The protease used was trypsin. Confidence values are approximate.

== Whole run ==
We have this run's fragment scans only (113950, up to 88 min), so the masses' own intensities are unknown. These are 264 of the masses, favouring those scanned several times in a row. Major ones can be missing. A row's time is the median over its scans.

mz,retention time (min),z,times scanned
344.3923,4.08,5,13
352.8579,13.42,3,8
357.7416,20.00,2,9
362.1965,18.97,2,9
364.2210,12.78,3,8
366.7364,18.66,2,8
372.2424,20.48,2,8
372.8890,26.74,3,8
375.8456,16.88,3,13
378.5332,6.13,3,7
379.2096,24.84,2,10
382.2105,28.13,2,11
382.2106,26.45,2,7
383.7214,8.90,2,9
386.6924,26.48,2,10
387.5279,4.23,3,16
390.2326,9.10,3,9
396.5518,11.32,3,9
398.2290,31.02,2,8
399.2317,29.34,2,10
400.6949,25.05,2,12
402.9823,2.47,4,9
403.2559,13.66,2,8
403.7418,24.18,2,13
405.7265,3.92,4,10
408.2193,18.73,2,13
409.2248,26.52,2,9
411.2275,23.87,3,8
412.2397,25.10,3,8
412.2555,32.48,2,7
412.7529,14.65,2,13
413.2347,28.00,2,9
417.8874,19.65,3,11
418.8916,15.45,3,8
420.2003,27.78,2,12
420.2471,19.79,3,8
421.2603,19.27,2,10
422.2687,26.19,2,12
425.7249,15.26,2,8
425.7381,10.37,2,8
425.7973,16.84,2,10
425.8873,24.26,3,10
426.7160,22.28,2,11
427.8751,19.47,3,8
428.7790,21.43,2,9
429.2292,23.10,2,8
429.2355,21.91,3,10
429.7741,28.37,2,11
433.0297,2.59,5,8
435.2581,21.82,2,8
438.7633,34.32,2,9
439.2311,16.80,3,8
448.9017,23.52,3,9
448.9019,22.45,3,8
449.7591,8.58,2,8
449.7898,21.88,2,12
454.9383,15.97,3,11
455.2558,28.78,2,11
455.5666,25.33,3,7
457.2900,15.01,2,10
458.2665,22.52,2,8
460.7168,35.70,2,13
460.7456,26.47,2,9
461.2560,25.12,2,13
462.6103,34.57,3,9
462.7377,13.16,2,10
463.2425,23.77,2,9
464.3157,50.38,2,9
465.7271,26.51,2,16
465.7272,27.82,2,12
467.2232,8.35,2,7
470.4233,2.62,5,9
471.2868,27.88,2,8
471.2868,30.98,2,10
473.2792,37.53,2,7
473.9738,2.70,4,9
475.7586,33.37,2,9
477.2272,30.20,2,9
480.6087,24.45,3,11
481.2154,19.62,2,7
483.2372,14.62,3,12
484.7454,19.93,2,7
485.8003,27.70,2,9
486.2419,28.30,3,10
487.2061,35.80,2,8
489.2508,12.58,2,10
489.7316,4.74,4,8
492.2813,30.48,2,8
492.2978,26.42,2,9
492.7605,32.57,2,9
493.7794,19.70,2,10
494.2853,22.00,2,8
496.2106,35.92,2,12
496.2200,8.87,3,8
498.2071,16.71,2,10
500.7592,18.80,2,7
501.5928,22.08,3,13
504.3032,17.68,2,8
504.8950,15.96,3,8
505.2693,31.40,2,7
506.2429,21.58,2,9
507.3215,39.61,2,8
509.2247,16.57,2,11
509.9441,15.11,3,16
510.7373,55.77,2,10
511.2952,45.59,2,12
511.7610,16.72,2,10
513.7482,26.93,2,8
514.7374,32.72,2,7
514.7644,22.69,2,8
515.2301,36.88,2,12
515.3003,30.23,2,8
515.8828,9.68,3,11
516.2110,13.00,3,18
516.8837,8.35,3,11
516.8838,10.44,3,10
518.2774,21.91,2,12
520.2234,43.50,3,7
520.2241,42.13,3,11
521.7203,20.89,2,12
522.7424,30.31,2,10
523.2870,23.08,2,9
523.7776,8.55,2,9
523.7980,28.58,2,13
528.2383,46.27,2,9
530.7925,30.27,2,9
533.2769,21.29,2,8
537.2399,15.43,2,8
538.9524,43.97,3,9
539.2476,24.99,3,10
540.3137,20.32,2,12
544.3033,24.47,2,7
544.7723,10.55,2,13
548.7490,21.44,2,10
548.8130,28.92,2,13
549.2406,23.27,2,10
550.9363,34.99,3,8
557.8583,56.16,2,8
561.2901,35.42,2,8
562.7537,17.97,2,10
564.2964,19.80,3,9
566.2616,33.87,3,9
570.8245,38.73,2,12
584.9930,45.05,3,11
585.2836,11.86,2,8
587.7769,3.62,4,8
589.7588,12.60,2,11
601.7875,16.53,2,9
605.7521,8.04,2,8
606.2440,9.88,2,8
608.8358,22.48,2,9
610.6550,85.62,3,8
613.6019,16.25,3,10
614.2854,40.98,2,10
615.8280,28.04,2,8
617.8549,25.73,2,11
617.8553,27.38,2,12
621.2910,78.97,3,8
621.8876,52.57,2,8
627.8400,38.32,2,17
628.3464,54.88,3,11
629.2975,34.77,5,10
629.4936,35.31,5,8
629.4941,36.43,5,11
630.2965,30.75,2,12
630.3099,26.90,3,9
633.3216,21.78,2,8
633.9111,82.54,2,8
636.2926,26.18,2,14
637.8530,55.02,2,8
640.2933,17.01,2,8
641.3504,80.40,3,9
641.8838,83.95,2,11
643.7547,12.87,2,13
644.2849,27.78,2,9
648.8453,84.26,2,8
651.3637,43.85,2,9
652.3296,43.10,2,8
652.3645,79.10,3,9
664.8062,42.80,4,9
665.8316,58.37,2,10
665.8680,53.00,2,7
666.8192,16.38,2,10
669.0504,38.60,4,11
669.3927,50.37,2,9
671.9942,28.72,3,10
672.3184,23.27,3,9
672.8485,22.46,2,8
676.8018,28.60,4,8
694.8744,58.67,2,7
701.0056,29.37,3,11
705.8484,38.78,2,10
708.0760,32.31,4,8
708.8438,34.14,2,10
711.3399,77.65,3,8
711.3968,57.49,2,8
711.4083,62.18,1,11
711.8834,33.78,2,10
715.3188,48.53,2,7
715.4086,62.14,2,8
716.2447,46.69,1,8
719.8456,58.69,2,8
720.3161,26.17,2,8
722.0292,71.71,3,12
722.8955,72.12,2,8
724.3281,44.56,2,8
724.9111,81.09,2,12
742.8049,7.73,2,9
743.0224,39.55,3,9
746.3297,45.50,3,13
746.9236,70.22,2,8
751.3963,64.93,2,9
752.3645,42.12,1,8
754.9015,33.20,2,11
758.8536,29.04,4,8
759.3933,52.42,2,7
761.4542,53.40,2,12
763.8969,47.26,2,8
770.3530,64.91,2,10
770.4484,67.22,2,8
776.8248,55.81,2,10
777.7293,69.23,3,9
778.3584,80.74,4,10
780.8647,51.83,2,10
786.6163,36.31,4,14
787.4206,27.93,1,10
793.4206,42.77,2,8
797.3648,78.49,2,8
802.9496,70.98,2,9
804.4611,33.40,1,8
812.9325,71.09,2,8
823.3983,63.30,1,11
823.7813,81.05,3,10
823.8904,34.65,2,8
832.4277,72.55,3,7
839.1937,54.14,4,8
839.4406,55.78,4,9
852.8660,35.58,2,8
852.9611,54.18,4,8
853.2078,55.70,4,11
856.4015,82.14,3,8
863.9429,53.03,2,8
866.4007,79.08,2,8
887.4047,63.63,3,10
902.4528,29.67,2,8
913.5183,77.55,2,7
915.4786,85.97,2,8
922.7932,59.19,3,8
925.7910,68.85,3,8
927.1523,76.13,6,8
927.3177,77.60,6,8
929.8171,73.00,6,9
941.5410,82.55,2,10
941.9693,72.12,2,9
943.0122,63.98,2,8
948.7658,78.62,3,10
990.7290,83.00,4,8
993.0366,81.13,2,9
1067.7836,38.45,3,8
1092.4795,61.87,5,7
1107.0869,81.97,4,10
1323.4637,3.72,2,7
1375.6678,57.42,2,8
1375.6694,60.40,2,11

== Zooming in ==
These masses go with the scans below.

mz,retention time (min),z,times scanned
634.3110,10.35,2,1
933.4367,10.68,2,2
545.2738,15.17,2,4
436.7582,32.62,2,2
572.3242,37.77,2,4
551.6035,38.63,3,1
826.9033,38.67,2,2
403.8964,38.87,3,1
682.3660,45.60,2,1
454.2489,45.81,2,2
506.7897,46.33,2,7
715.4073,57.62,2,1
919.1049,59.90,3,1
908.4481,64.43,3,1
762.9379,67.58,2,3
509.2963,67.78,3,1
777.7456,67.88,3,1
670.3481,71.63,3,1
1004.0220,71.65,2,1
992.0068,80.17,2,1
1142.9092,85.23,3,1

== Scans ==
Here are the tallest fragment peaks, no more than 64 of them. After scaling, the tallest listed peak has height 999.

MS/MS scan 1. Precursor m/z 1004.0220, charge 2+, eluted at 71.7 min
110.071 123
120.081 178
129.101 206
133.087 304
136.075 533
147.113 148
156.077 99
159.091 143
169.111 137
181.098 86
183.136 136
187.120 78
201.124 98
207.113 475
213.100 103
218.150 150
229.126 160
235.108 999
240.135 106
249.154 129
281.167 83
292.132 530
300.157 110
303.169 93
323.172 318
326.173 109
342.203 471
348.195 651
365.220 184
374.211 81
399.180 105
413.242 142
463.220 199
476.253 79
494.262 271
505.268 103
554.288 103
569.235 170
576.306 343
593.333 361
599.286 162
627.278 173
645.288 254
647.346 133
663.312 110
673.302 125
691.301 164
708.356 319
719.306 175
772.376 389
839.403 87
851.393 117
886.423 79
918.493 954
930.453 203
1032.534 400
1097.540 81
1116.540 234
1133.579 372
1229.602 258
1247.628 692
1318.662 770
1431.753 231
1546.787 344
Annotation:
y1 +K: 147.113
y2 +A: 218.150
y3 +F: 365.220
y4 +E: 494.262
y5 +V: 593.333
y6 +D: 708.356
y8 +PL: 918.493
y9 +N: 1032.534
y10 +T: 1133.579
y11 +N: 1247.628
y12 +A: 1318.662
y13 +L: 1431.753
y14 +D: 1546.787
b2 +AY: 235.108
b3 +I: 348.195
b5 +LD: 576.306
y1-H2O: 129.101
y2-NH3: 201.124
y4-H2O: 476.253
y10-NH3: 1116.540
y11-H2O: 1229.602
a2: 207.113
int(DLA): 300.157
int(PLD): 326.173
int(ILD): 342.203
int(LDLA): 413.242
int(YILD): 505.268
Imm-F: 120.081
Imm-Y: 136.075
Suggested sequence: AYILDLANTNPLDVEFAK (confident, 99%)

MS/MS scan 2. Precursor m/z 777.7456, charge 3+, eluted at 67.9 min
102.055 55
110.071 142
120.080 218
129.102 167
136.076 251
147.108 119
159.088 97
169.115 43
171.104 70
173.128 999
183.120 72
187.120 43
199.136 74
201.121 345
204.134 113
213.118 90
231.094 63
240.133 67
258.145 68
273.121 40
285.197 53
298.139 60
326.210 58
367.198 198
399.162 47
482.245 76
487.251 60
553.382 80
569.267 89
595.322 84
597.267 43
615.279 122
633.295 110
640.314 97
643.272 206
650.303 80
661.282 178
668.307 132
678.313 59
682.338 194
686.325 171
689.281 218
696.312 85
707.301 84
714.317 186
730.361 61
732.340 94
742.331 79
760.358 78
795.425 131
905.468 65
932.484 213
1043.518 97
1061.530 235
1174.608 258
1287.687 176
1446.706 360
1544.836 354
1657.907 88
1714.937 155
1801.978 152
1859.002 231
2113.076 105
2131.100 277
Annotation:
y2 +GK: 204.134
y3 +Y: 367.198
y6 +SLD: 682.338
y7 +L: 795.425
y8 +H: 932.484
y9 +E: 1061.530
y10 +L: 1174.608
y11 +L: 1287.687
y14 +GSL: 1544.836
y15 +L: 1657.907
y16 +G: 1714.937
y17 +S: 1801.978
y18 +G: 1859.002
y22: 2131.100
b2 +SL: 201.121
b3 +G: 258.145
y1-H2O: 129.102
y9-H2O: 1043.518
y22-H2O: 2113.076
b3-H2O: 240.133
a2: 173.128
int(GGGT): 273.121
Imm-E: 102.055
Imm-H: 110.071
Imm-Y: 136.076
Suggested sequence: SLGGGTGSGLGSLLLEHLSLDYGK (confident, 99%)

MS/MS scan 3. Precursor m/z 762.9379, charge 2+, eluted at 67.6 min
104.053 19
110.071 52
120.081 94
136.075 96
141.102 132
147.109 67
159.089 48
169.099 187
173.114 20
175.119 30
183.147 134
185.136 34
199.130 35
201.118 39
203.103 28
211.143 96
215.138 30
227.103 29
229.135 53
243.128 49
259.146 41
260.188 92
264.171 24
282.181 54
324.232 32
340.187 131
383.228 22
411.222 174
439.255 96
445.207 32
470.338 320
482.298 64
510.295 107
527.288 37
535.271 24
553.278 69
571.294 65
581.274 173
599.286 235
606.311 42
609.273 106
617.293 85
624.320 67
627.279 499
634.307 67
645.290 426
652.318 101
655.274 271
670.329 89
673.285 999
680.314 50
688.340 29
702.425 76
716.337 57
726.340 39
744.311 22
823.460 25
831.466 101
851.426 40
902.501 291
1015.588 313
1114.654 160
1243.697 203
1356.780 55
Annotation:
y4: 470.338
y6 +TM: 702.425
y7 +E: 831.466
y8 +A: 902.501
y9 +L: 1015.588
y10 +V: 1114.654
y11 +E: 1243.697
y12 +I: 1356.780
b2 +AP: 169.099
b3 +I: 282.181
b4 +E: 411.222
b5 +V: 510.295
b8 +LAE: 823.460
b3-H2O: 264.171
a2: 141.102
a4: 383.228
a5: 482.298
int(PIE): 340.187
int(PIEV): 439.255
Imm-M: 104.053
Suggested sequence: APIEVLAETMPILK (confident, 99%)

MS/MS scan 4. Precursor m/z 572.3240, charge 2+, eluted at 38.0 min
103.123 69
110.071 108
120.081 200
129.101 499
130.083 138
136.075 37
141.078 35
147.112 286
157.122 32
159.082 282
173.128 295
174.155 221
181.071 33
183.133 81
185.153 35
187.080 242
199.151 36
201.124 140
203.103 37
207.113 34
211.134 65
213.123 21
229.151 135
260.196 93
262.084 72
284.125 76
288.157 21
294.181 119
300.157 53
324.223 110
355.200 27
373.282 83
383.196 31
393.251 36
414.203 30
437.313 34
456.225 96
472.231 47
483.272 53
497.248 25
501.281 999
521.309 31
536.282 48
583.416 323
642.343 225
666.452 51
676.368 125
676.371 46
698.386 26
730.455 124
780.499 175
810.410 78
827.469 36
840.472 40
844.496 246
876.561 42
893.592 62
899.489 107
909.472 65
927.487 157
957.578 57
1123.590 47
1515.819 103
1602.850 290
Annotation:
y1 +K: 147.112
y2 +I: 260.196
y3 +L: 373.282
y5 +PI: 583.416
y6 +M[+15.9949]: 730.455
y7 +N: 844.496
y8 +L: 957.578
b3 +DAL: 300.157
b4 +N: 414.203
y1-H2O: 129.101
y6-CH4SO: 666.452
y7-CH4SO: 780.499
y7-NH3: 827.469
Suggested sequence: DALNM[+15.9949]PILIK (confident, 99%)

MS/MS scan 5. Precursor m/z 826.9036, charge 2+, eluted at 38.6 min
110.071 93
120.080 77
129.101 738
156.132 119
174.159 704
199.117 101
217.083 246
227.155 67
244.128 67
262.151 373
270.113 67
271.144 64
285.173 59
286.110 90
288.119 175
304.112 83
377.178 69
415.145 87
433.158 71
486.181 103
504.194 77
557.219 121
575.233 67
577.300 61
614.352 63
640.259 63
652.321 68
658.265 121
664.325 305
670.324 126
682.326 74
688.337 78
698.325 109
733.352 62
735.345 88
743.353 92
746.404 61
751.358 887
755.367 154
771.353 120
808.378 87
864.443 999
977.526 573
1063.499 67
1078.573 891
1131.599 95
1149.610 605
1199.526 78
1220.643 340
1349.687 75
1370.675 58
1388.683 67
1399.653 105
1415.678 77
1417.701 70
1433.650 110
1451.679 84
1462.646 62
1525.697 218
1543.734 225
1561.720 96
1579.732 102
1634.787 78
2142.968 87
Annotation:
y2 +SR: 262.151
y3 +D: 377.178
y5 +TV: 577.300
y6 +S: 664.325
y7 +S: 751.358
y8 +L: 864.443
y9 +L: 977.526
y10 +T: 1078.573
y11 +A: 1149.610
y12 +A: 1220.643
y13 +E: 1349.687
b2 +TD: 217.083
b3 +S: 304.112
b4 +E: 433.158
b5 +A: 504.194
b6 +A: 575.233
y7-H2O: 733.352
y11-H2O: 1131.599
b4-H2O: 415.145
b5-H2O: 486.181
b6-H2O: 557.219
b7-H2O: 658.265
b8-H2O: 771.353
int(AAT): 244.128
int(SEA): 288.119
Suggested sequence: TDSEAATLLSSTVDSR (confident, 99%)

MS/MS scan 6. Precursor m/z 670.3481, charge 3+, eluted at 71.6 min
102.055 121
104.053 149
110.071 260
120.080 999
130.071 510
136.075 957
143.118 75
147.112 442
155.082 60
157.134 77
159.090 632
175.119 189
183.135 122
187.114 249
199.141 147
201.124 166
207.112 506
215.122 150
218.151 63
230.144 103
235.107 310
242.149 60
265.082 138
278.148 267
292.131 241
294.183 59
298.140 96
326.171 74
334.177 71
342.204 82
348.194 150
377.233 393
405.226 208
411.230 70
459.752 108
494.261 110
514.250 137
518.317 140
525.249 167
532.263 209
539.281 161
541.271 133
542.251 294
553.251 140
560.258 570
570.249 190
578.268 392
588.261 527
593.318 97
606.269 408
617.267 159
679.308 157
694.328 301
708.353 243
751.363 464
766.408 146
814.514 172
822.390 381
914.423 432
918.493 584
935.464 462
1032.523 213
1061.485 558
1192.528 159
Annotation:
y1 +K: 147.112
y2 +A: 218.151
y4 +EF: 494.261
y5 +V: 593.318
y6 +D: 708.353
y7^2 +L: 411.230
y8 +P: 918.493
y8^2: 459.752
y9 +N: 1032.523
b2 +AY: 235.107
b3 +I: 348.194
y2-NH3: 201.124
a2: 207.112
int(PLD): 326.171
int(ILD): 342.204
Imm-E: 102.055
Imm-F: 120.080
Imm-Y: 136.075
Suggested sequence: AYILDLAN[+0.9840]TNPLDVEFAK picked at isotope +1 (likely, 70%) or AYILDLANTN[+0.9840]PLDVEFAK picked at isotope +1 (unlikely, 20%)

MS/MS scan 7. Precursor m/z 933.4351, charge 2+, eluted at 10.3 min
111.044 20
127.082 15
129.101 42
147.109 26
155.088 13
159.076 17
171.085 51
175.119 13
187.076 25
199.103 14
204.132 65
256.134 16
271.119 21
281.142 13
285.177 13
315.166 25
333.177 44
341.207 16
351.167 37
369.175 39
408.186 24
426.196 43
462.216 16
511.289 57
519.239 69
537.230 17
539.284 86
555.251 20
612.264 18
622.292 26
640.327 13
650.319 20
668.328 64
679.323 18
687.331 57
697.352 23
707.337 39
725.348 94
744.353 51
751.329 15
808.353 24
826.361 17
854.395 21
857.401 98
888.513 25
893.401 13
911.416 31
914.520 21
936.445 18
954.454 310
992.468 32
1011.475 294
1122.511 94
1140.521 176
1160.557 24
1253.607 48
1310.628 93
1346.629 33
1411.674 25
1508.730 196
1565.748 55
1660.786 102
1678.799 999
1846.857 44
Annotation: none
Suggested sequence: no peptide assigned

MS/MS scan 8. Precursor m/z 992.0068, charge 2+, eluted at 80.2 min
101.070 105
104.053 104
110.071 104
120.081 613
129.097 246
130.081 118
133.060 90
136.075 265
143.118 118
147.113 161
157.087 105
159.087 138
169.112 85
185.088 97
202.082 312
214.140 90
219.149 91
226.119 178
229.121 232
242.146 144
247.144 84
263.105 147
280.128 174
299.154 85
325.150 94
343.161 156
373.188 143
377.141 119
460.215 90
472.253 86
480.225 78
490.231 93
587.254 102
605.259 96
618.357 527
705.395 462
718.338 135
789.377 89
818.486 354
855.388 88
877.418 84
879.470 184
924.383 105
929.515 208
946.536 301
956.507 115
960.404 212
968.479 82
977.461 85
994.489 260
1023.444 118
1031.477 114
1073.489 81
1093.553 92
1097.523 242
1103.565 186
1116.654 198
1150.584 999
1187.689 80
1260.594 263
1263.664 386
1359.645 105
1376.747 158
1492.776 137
Annotation:
y8: 879.470
y9 +D: 994.489
y10 +V: 1093.553
y11 +G: 1150.584
y12 +I: 1263.664
y13 +L: 1376.747
b2 +EV: 229.121
b3 +N: 343.161
b4 +F: 490.231
b5 +D: 605.259
b6 +L: 718.338
y9-NH3: 977.461
b3-H2O: 325.150
b5-H2O: 587.254
Imm-F: 120.081
Suggested sequence: EVNFDLIGVDTSIANAFR picked at isotope +2 (confident, 99%)

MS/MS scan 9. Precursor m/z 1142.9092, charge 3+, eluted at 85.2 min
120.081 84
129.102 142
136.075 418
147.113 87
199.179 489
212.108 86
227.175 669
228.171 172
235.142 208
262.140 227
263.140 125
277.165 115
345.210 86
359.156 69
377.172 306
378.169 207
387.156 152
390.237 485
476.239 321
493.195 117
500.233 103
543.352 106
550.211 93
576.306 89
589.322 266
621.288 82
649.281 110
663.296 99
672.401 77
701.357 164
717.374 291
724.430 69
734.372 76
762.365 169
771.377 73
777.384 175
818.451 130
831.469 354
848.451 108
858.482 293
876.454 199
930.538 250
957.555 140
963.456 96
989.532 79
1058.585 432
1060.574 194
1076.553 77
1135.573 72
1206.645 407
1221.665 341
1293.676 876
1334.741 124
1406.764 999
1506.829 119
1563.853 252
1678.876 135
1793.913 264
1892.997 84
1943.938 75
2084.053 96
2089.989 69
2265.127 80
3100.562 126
Annotation:
y5: 543.352
y6 +E: 672.401
y7 +W: 858.482
y8 +V: 957.555
y9 +T: 1058.585
y10 +Y: 1221.665
y11 +I: 1334.741
y18: 2084.053
y27: 3100.562
b18-H2O^2: 963.456
Imm-F: 120.081
Imm-Y: 136.075
Suggested sequence: LPNPFTEELDGKPTDSSDFIYTVWEGIVVR picked at isotope +2 (probable, 85%)

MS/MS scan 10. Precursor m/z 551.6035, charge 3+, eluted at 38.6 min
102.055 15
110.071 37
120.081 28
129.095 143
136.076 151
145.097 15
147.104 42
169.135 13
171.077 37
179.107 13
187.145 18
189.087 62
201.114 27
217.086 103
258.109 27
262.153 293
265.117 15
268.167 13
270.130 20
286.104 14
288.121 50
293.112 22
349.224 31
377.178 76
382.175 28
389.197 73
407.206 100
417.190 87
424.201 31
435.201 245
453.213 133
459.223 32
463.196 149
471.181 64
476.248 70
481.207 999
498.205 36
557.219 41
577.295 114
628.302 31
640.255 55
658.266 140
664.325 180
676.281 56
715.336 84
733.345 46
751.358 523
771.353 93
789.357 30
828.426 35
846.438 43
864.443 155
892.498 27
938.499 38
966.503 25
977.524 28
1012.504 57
The same neutral mass as scan 5, in a different charge state and at about the same time. Recurring here: scan 5's b2, y2, y3, y5, y6, y7, y8 and y9.
Annotation:
y2 +SR: 262.153
y3 +D: 377.178
y4 +V: 476.248
y5 +T: 577.295
y6 +S: 664.325
y7 +S: 751.358
y8 +L: 864.443
y9 +L: 977.524
b2 +TD: 217.086
b7: 676.281
b8 +L: 789.357
y4-NH3: 459.223
y7-H2O: 733.345
y8-H2O: 846.438
b3-H2O: 286.104
b6-H2O: 557.219
b7-H2O: 658.266
b8-H2O: 771.353
a2: 189.087
int(SEA): 288.121
Imm-E: 102.055
Suggested sequence: TDSEAATLLSSTVDSR (confident, 99%)

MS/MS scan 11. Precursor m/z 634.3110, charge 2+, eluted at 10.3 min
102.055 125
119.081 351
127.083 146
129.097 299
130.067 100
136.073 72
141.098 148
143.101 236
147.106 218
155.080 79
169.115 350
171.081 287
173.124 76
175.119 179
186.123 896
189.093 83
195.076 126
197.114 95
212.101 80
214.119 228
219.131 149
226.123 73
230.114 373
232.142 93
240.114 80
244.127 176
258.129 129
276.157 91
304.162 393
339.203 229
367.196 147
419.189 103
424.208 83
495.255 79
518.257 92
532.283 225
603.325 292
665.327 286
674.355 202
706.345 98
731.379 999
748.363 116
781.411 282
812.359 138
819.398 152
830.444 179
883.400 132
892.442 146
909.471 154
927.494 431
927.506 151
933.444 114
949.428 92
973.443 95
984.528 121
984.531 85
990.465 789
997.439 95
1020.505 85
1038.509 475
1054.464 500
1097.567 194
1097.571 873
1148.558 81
Annotation:
y2 +EK: 276.157
y7: 781.411
y8 +Q: 909.471
y9 +E: 1038.509
b2 +TQ: 230.114
y8-NH3: 892.442
y9-H2O: 1020.505
y10-H2O: 1148.558
b2-H2O: 212.101
Imm-E: 102.055
Suggested sequence: TQEQFSSAIEK (probable, 90%)

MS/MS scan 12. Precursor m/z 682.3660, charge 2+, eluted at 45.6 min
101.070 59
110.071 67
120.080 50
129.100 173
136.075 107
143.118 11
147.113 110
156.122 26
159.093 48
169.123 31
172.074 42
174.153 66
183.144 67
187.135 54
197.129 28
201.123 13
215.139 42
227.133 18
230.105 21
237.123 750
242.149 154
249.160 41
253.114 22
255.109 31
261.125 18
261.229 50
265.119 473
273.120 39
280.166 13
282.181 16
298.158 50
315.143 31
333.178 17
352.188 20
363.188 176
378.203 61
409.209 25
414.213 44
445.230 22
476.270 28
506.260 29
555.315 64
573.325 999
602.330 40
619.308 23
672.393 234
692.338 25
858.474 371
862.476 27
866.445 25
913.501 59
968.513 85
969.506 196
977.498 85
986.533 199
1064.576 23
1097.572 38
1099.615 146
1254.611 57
Annotation:
y1 +K: 147.113
y3 +SE: 363.188
y4 +I: 476.270
y5 +P: 573.325
y6 +V: 672.393
y7 +W: 858.474
y8 +Q: 986.533
y9 +I: 1099.615
b2 +TY: 265.119
b3 +I: 378.203
b4 +Q: 506.260
b5 +W: 692.338
y5-H2O: 555.315
y8-H2O: 968.513
y8-NH3: 969.506
a2: 237.123
int(VP): 197.129
int(IS): 201.123
int(IQ): 242.149
int(QW): 315.143
int(QWV): 414.213
Imm-Q: 101.070
Imm-Y: 136.075
Imm-W: 159.093
Suggested sequence: TYIQWVPISEK (confident, 99%)

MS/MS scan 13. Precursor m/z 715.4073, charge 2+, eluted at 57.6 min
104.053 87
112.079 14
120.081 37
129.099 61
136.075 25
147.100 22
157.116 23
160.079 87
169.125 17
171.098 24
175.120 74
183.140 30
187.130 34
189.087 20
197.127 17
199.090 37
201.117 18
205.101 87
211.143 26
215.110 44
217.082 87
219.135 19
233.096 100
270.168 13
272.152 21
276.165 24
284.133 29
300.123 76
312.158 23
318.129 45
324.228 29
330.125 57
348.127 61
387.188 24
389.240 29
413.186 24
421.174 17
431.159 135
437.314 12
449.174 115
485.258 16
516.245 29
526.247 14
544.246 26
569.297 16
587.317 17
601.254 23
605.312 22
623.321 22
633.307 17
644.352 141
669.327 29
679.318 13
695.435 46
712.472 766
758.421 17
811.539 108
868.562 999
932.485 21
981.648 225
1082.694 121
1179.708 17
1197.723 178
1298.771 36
Annotation:
y1 +R: 175.120
y2 +T: 276.165
y6: 712.472
y7 +V: 811.539
y8 +G: 868.562
y9 +I: 981.648
y10 +T: 1082.694
y11 +D: 1197.723
y12 +T: 1298.771
b2 +MT: 233.096
b3 +D: 348.127
b4 +T: 449.174
y11-H2O: 1179.708
b4-H2O: 431.159
b5-H2O: 544.246
a2: 205.101
a4: 421.174
int(TD-CO): 189.087
int(VP): 197.127
int(PI): 211.143
int(TD): 217.082
int(TDT): 318.129
int(PIL): 324.228
int(DTIG): 387.188
int(PILL): 437.314
Imm-M: 104.053
Suggested sequence: MTDTIGVPILLTR (confident, 99%)

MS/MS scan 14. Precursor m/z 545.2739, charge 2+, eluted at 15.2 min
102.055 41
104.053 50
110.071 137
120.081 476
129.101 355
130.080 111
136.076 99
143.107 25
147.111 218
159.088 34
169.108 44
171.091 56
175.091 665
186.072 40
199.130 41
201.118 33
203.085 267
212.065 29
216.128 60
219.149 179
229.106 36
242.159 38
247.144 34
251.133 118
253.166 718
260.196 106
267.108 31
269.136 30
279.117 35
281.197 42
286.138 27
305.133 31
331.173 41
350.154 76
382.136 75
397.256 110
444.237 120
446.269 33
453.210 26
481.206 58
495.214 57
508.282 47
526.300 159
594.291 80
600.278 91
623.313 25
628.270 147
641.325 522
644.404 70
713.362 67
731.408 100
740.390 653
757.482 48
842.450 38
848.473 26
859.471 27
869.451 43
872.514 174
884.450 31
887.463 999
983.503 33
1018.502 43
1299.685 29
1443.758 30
Annotation:
y1 +K: 147.111
y2 +L: 260.196
y3 +H: 397.256
y4 +E: 526.300
y5 +D: 641.325
y6 +V: 740.390
y7 +F: 887.463
y7^2: 444.237
y8 +M: 1018.502
b2 +AM: 203.085
b3 +F: 350.154
y1-H2O: 129.101
y5-H2O: 623.313
y7-H2O: 869.451
a2: 175.091
int(FV-CO): 219.149
int(FV): 247.144
int(EH): 267.108
int(MF): 279.117
int(DEH): 382.136
int(VDEH): 481.206
Imm-E: 102.055
Imm-M: 104.053
Imm-H: 110.071
Imm-F: 120.081
Suggested sequence: AMFVDEHLK (confident, 99%)

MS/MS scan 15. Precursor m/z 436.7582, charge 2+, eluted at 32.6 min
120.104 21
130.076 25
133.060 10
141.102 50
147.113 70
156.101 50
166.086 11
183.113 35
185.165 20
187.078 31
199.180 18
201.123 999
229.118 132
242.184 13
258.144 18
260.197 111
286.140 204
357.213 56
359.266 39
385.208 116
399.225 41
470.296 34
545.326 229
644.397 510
Annotation:
y1 +K: 147.113
y2 +I: 260.197
y3 +V: 359.266
y5 +GE: 545.326
y6 +V: 644.397
b2 +DI: 229.118
b4 +VG: 385.208
y2-H2O: 242.184
y4-H2O: 470.296
a2: 201.123
a4: 357.213
int(VGE): 286.140
int(IVGE): 399.225
Suggested sequence: DIVGEVIK (confident, 99%)

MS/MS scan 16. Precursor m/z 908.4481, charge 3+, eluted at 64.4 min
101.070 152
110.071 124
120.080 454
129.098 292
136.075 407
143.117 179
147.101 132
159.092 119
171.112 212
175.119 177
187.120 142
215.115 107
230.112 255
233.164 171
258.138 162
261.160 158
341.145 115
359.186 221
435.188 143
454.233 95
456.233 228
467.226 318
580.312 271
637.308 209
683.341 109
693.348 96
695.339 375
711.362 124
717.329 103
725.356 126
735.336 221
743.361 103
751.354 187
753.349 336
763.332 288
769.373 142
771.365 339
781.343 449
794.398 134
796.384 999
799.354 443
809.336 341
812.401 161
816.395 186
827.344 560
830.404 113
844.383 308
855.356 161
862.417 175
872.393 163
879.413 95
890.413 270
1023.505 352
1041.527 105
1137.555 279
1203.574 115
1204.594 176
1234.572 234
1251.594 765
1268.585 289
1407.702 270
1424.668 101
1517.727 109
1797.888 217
Annotation:
y1 +R: 175.119
y3 +YE: 467.226
y4 +I: 580.312
y5 +D: 695.339
y6 +T: 796.384
y8 +NL: 1023.505
y9 +N: 1137.555
y10 +N: 1251.594
y12 +GV: 1407.702
b2 +GL: 171.112
b7: 711.362
b8 +T: 812.401
y10-NH3: 1234.572
y13-H2O: 1517.727
y22-NH3^2: 1268.585
b7-H2O: 693.348
b8-H2O: 794.398
a2: 143.117
int(TQ): 230.112
int(PDQ): 341.145
int(PDQL): 454.233
Imm-Q: 101.070
Imm-F: 120.080
Imm-Y: 136.075
Suggested sequence: GLSPDQLTQFTQGVNNNLTDIYER (confident, 99%)

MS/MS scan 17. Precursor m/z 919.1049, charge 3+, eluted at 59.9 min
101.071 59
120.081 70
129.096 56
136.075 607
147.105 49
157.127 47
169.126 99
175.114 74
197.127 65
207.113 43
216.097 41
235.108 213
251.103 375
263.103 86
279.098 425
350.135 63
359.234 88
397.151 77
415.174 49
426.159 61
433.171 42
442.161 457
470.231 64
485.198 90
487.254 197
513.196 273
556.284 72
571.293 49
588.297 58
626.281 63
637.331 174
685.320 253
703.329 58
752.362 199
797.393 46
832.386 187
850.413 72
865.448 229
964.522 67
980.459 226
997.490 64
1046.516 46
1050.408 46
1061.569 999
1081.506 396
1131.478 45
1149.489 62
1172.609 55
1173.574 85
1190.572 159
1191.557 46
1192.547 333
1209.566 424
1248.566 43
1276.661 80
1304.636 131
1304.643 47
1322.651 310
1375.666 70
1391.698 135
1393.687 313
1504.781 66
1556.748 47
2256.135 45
Annotation: none
Suggested sequence: unidentified

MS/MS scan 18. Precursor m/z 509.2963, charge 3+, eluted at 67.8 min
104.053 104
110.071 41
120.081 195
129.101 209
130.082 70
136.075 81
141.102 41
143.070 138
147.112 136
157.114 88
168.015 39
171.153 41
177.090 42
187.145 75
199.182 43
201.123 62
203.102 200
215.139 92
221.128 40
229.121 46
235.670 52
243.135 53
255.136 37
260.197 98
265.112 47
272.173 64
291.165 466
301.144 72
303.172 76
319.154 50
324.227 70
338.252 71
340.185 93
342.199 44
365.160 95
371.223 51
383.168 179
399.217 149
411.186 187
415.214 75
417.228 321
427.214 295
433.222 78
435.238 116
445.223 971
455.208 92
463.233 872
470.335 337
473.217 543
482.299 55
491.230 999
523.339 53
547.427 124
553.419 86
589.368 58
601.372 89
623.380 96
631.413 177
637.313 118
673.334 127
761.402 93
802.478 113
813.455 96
Annotation:
y1 +K: 147.112
y2 +L: 260.197
y3^2 +I: 187.145
y4 +P: 470.335
y4^2: 235.670
y5 +M: 601.372
b6: 623.380
y1-H2O: 129.101
y7-H2O: 813.455
a2: 141.102
Imm-M: 104.053
Suggested sequence: APIEVLAETMPILK picked at isotope +1 (probable, 90%)

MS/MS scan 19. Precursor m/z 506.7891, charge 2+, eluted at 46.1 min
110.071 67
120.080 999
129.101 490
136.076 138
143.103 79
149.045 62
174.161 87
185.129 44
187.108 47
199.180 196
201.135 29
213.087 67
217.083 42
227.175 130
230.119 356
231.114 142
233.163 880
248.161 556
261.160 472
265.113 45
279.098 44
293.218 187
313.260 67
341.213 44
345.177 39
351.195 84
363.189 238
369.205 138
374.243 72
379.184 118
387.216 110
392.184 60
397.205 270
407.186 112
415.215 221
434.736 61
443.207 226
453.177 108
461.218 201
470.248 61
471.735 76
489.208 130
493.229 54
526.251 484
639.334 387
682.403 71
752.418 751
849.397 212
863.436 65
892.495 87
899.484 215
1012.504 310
Annotation:
y2 +TK: 248.161
y3 +D: 363.189
y4 +Y: 526.251
y5 +I: 639.334
y6 +L: 752.418
y7 +F: 899.484
b2 +LF: 261.160
b3 +L: 374.243
y1-H2O: 129.101
y3-H2O: 345.177
a2: 233.163
int(LI-CO): 199.180
int(DT): 217.083
int(LI): 227.175
int(YD): 279.098
int(IYD): 392.184
int(IYDT): 493.229
Imm-F: 120.080
Imm-Y: 136.076
Suggested sequence: LFLIYDTK (confident, 99%)

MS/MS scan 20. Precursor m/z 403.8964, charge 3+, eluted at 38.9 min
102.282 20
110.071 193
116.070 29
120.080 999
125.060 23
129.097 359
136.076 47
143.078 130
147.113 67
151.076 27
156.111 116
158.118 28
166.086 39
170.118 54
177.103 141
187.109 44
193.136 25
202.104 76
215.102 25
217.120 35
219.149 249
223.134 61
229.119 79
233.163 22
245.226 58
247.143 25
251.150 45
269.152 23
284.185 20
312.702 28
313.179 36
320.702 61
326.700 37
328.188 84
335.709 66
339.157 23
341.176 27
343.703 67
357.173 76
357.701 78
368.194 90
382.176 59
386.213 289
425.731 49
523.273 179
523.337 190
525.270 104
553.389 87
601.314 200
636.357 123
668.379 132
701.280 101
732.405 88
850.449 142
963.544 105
Annotation:
y3 +PNR: 386.213
y4 +H: 523.273
y5 +L: 636.357
y7 +DV: 850.449
y7^2: 425.731
y8 +I: 963.544
b2 +FV: 247.143
a2: 219.149
int(DV-CO): 187.109
int(DV): 215.102
int(ID): 229.119
int(LH): 251.150
int(VID): 328.188
Imm-H: 110.071
Imm-F: 120.080
Suggested sequence: FVIDVLHPNR (confident, 99%)

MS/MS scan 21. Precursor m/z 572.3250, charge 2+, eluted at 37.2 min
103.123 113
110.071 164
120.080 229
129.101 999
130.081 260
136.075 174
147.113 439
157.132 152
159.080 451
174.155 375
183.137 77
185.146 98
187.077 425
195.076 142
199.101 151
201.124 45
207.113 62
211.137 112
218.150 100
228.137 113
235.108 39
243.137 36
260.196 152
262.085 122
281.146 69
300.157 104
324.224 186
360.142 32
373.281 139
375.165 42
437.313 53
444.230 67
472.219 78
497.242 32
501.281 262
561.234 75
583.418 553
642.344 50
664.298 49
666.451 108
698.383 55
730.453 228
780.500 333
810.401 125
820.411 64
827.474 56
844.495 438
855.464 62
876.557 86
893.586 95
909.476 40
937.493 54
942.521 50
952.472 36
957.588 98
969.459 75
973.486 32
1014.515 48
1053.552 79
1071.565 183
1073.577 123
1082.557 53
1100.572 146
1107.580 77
Same precursor as scan 4. Recurring here: scan 4's b3, y1, y2, y3, y5, y6, y7 and y8.
Annotation:
y1 +K: 147.113
y2 +I: 260.196
y3 +L: 373.281
y5 +PI: 583.418
y6 +M[+15.9949]: 730.453
y7 +N: 844.495
y8 +L: 957.588
b3 +DAL: 300.157
b5 +NM[+15.9949]: 561.234
y1-H2O: 129.101
y6-CH4SO: 666.451
y7-CH4SO: 780.500
y7-NH3: 827.474
y8-CH4SO: 893.586
int(PILI): 437.313
int(LNM[+15.9949]P): 472.219
Suggested sequence: DALNM[+15.9949]PILIK (confident, 99%)

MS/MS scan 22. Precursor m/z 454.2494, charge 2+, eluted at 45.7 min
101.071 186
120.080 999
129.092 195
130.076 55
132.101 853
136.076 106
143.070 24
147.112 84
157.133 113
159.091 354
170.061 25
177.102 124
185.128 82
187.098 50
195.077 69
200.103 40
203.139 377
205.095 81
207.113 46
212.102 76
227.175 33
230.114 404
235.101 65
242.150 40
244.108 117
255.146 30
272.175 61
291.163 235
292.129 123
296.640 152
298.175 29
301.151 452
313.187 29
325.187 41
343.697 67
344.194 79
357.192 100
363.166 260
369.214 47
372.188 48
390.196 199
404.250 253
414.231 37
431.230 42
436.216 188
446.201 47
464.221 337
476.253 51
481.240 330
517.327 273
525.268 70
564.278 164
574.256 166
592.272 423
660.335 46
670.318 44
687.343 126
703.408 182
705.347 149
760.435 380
Annotation:
y1 +L: 132.101
y2 +A: 203.139
b2 +TQ: 230.114
b3 +A: 301.151
b5 +YQ: 592.272
y2-H2O: 185.128
b2-H2O: 212.102
b4-H2O: 446.201
b5-H2O: 574.256
b6-H2O: 687.343
a5: 564.278
int(QLA): 313.187
int(QAY): 363.166
int(AYQL): 476.253
Imm-Q: 101.071
Imm-Y: 136.076
Suggested sequence: TQAYQLAL (confident, 99%)

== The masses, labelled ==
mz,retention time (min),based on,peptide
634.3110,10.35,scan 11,TQEQFSSAIEK
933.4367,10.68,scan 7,no label
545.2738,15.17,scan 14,AMFVDEHLK
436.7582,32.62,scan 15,DIVGEVIK
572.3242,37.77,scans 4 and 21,DALNM[+15.9949]PILIK
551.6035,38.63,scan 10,TDSEAATLLSSTVDSR
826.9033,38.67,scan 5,TDSEAATLLSSTVDSR
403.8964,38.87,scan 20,FVIDVLHPNR
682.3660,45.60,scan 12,TYIQWVPISEK
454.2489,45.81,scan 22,TQAYQLAL
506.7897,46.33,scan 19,LFLIYDTK
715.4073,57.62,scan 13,MTDTIGVPILLTR
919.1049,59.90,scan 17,no label
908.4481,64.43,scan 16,GLSPDQLTQFTQGVNNNLTDIYER
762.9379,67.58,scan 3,APIEVLAETMPILK
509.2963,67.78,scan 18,APIEVLAETMPILK picked at isotope +1
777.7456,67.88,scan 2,SLGGGTGSGLGSLLLEHLSLDYGK
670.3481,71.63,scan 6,AYILDLAN[+0.9840]TNPLDVEFAK picked at isotope +1 (uncertain)
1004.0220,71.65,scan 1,AYILDLANTNPLDVEFAK
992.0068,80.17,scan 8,EVNFDLIGVDTSIANAFR picked at isotope +2
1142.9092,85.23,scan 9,LPNPFTEELDGKPTDSSDFIYTVWEGIVVR picked at isotope +2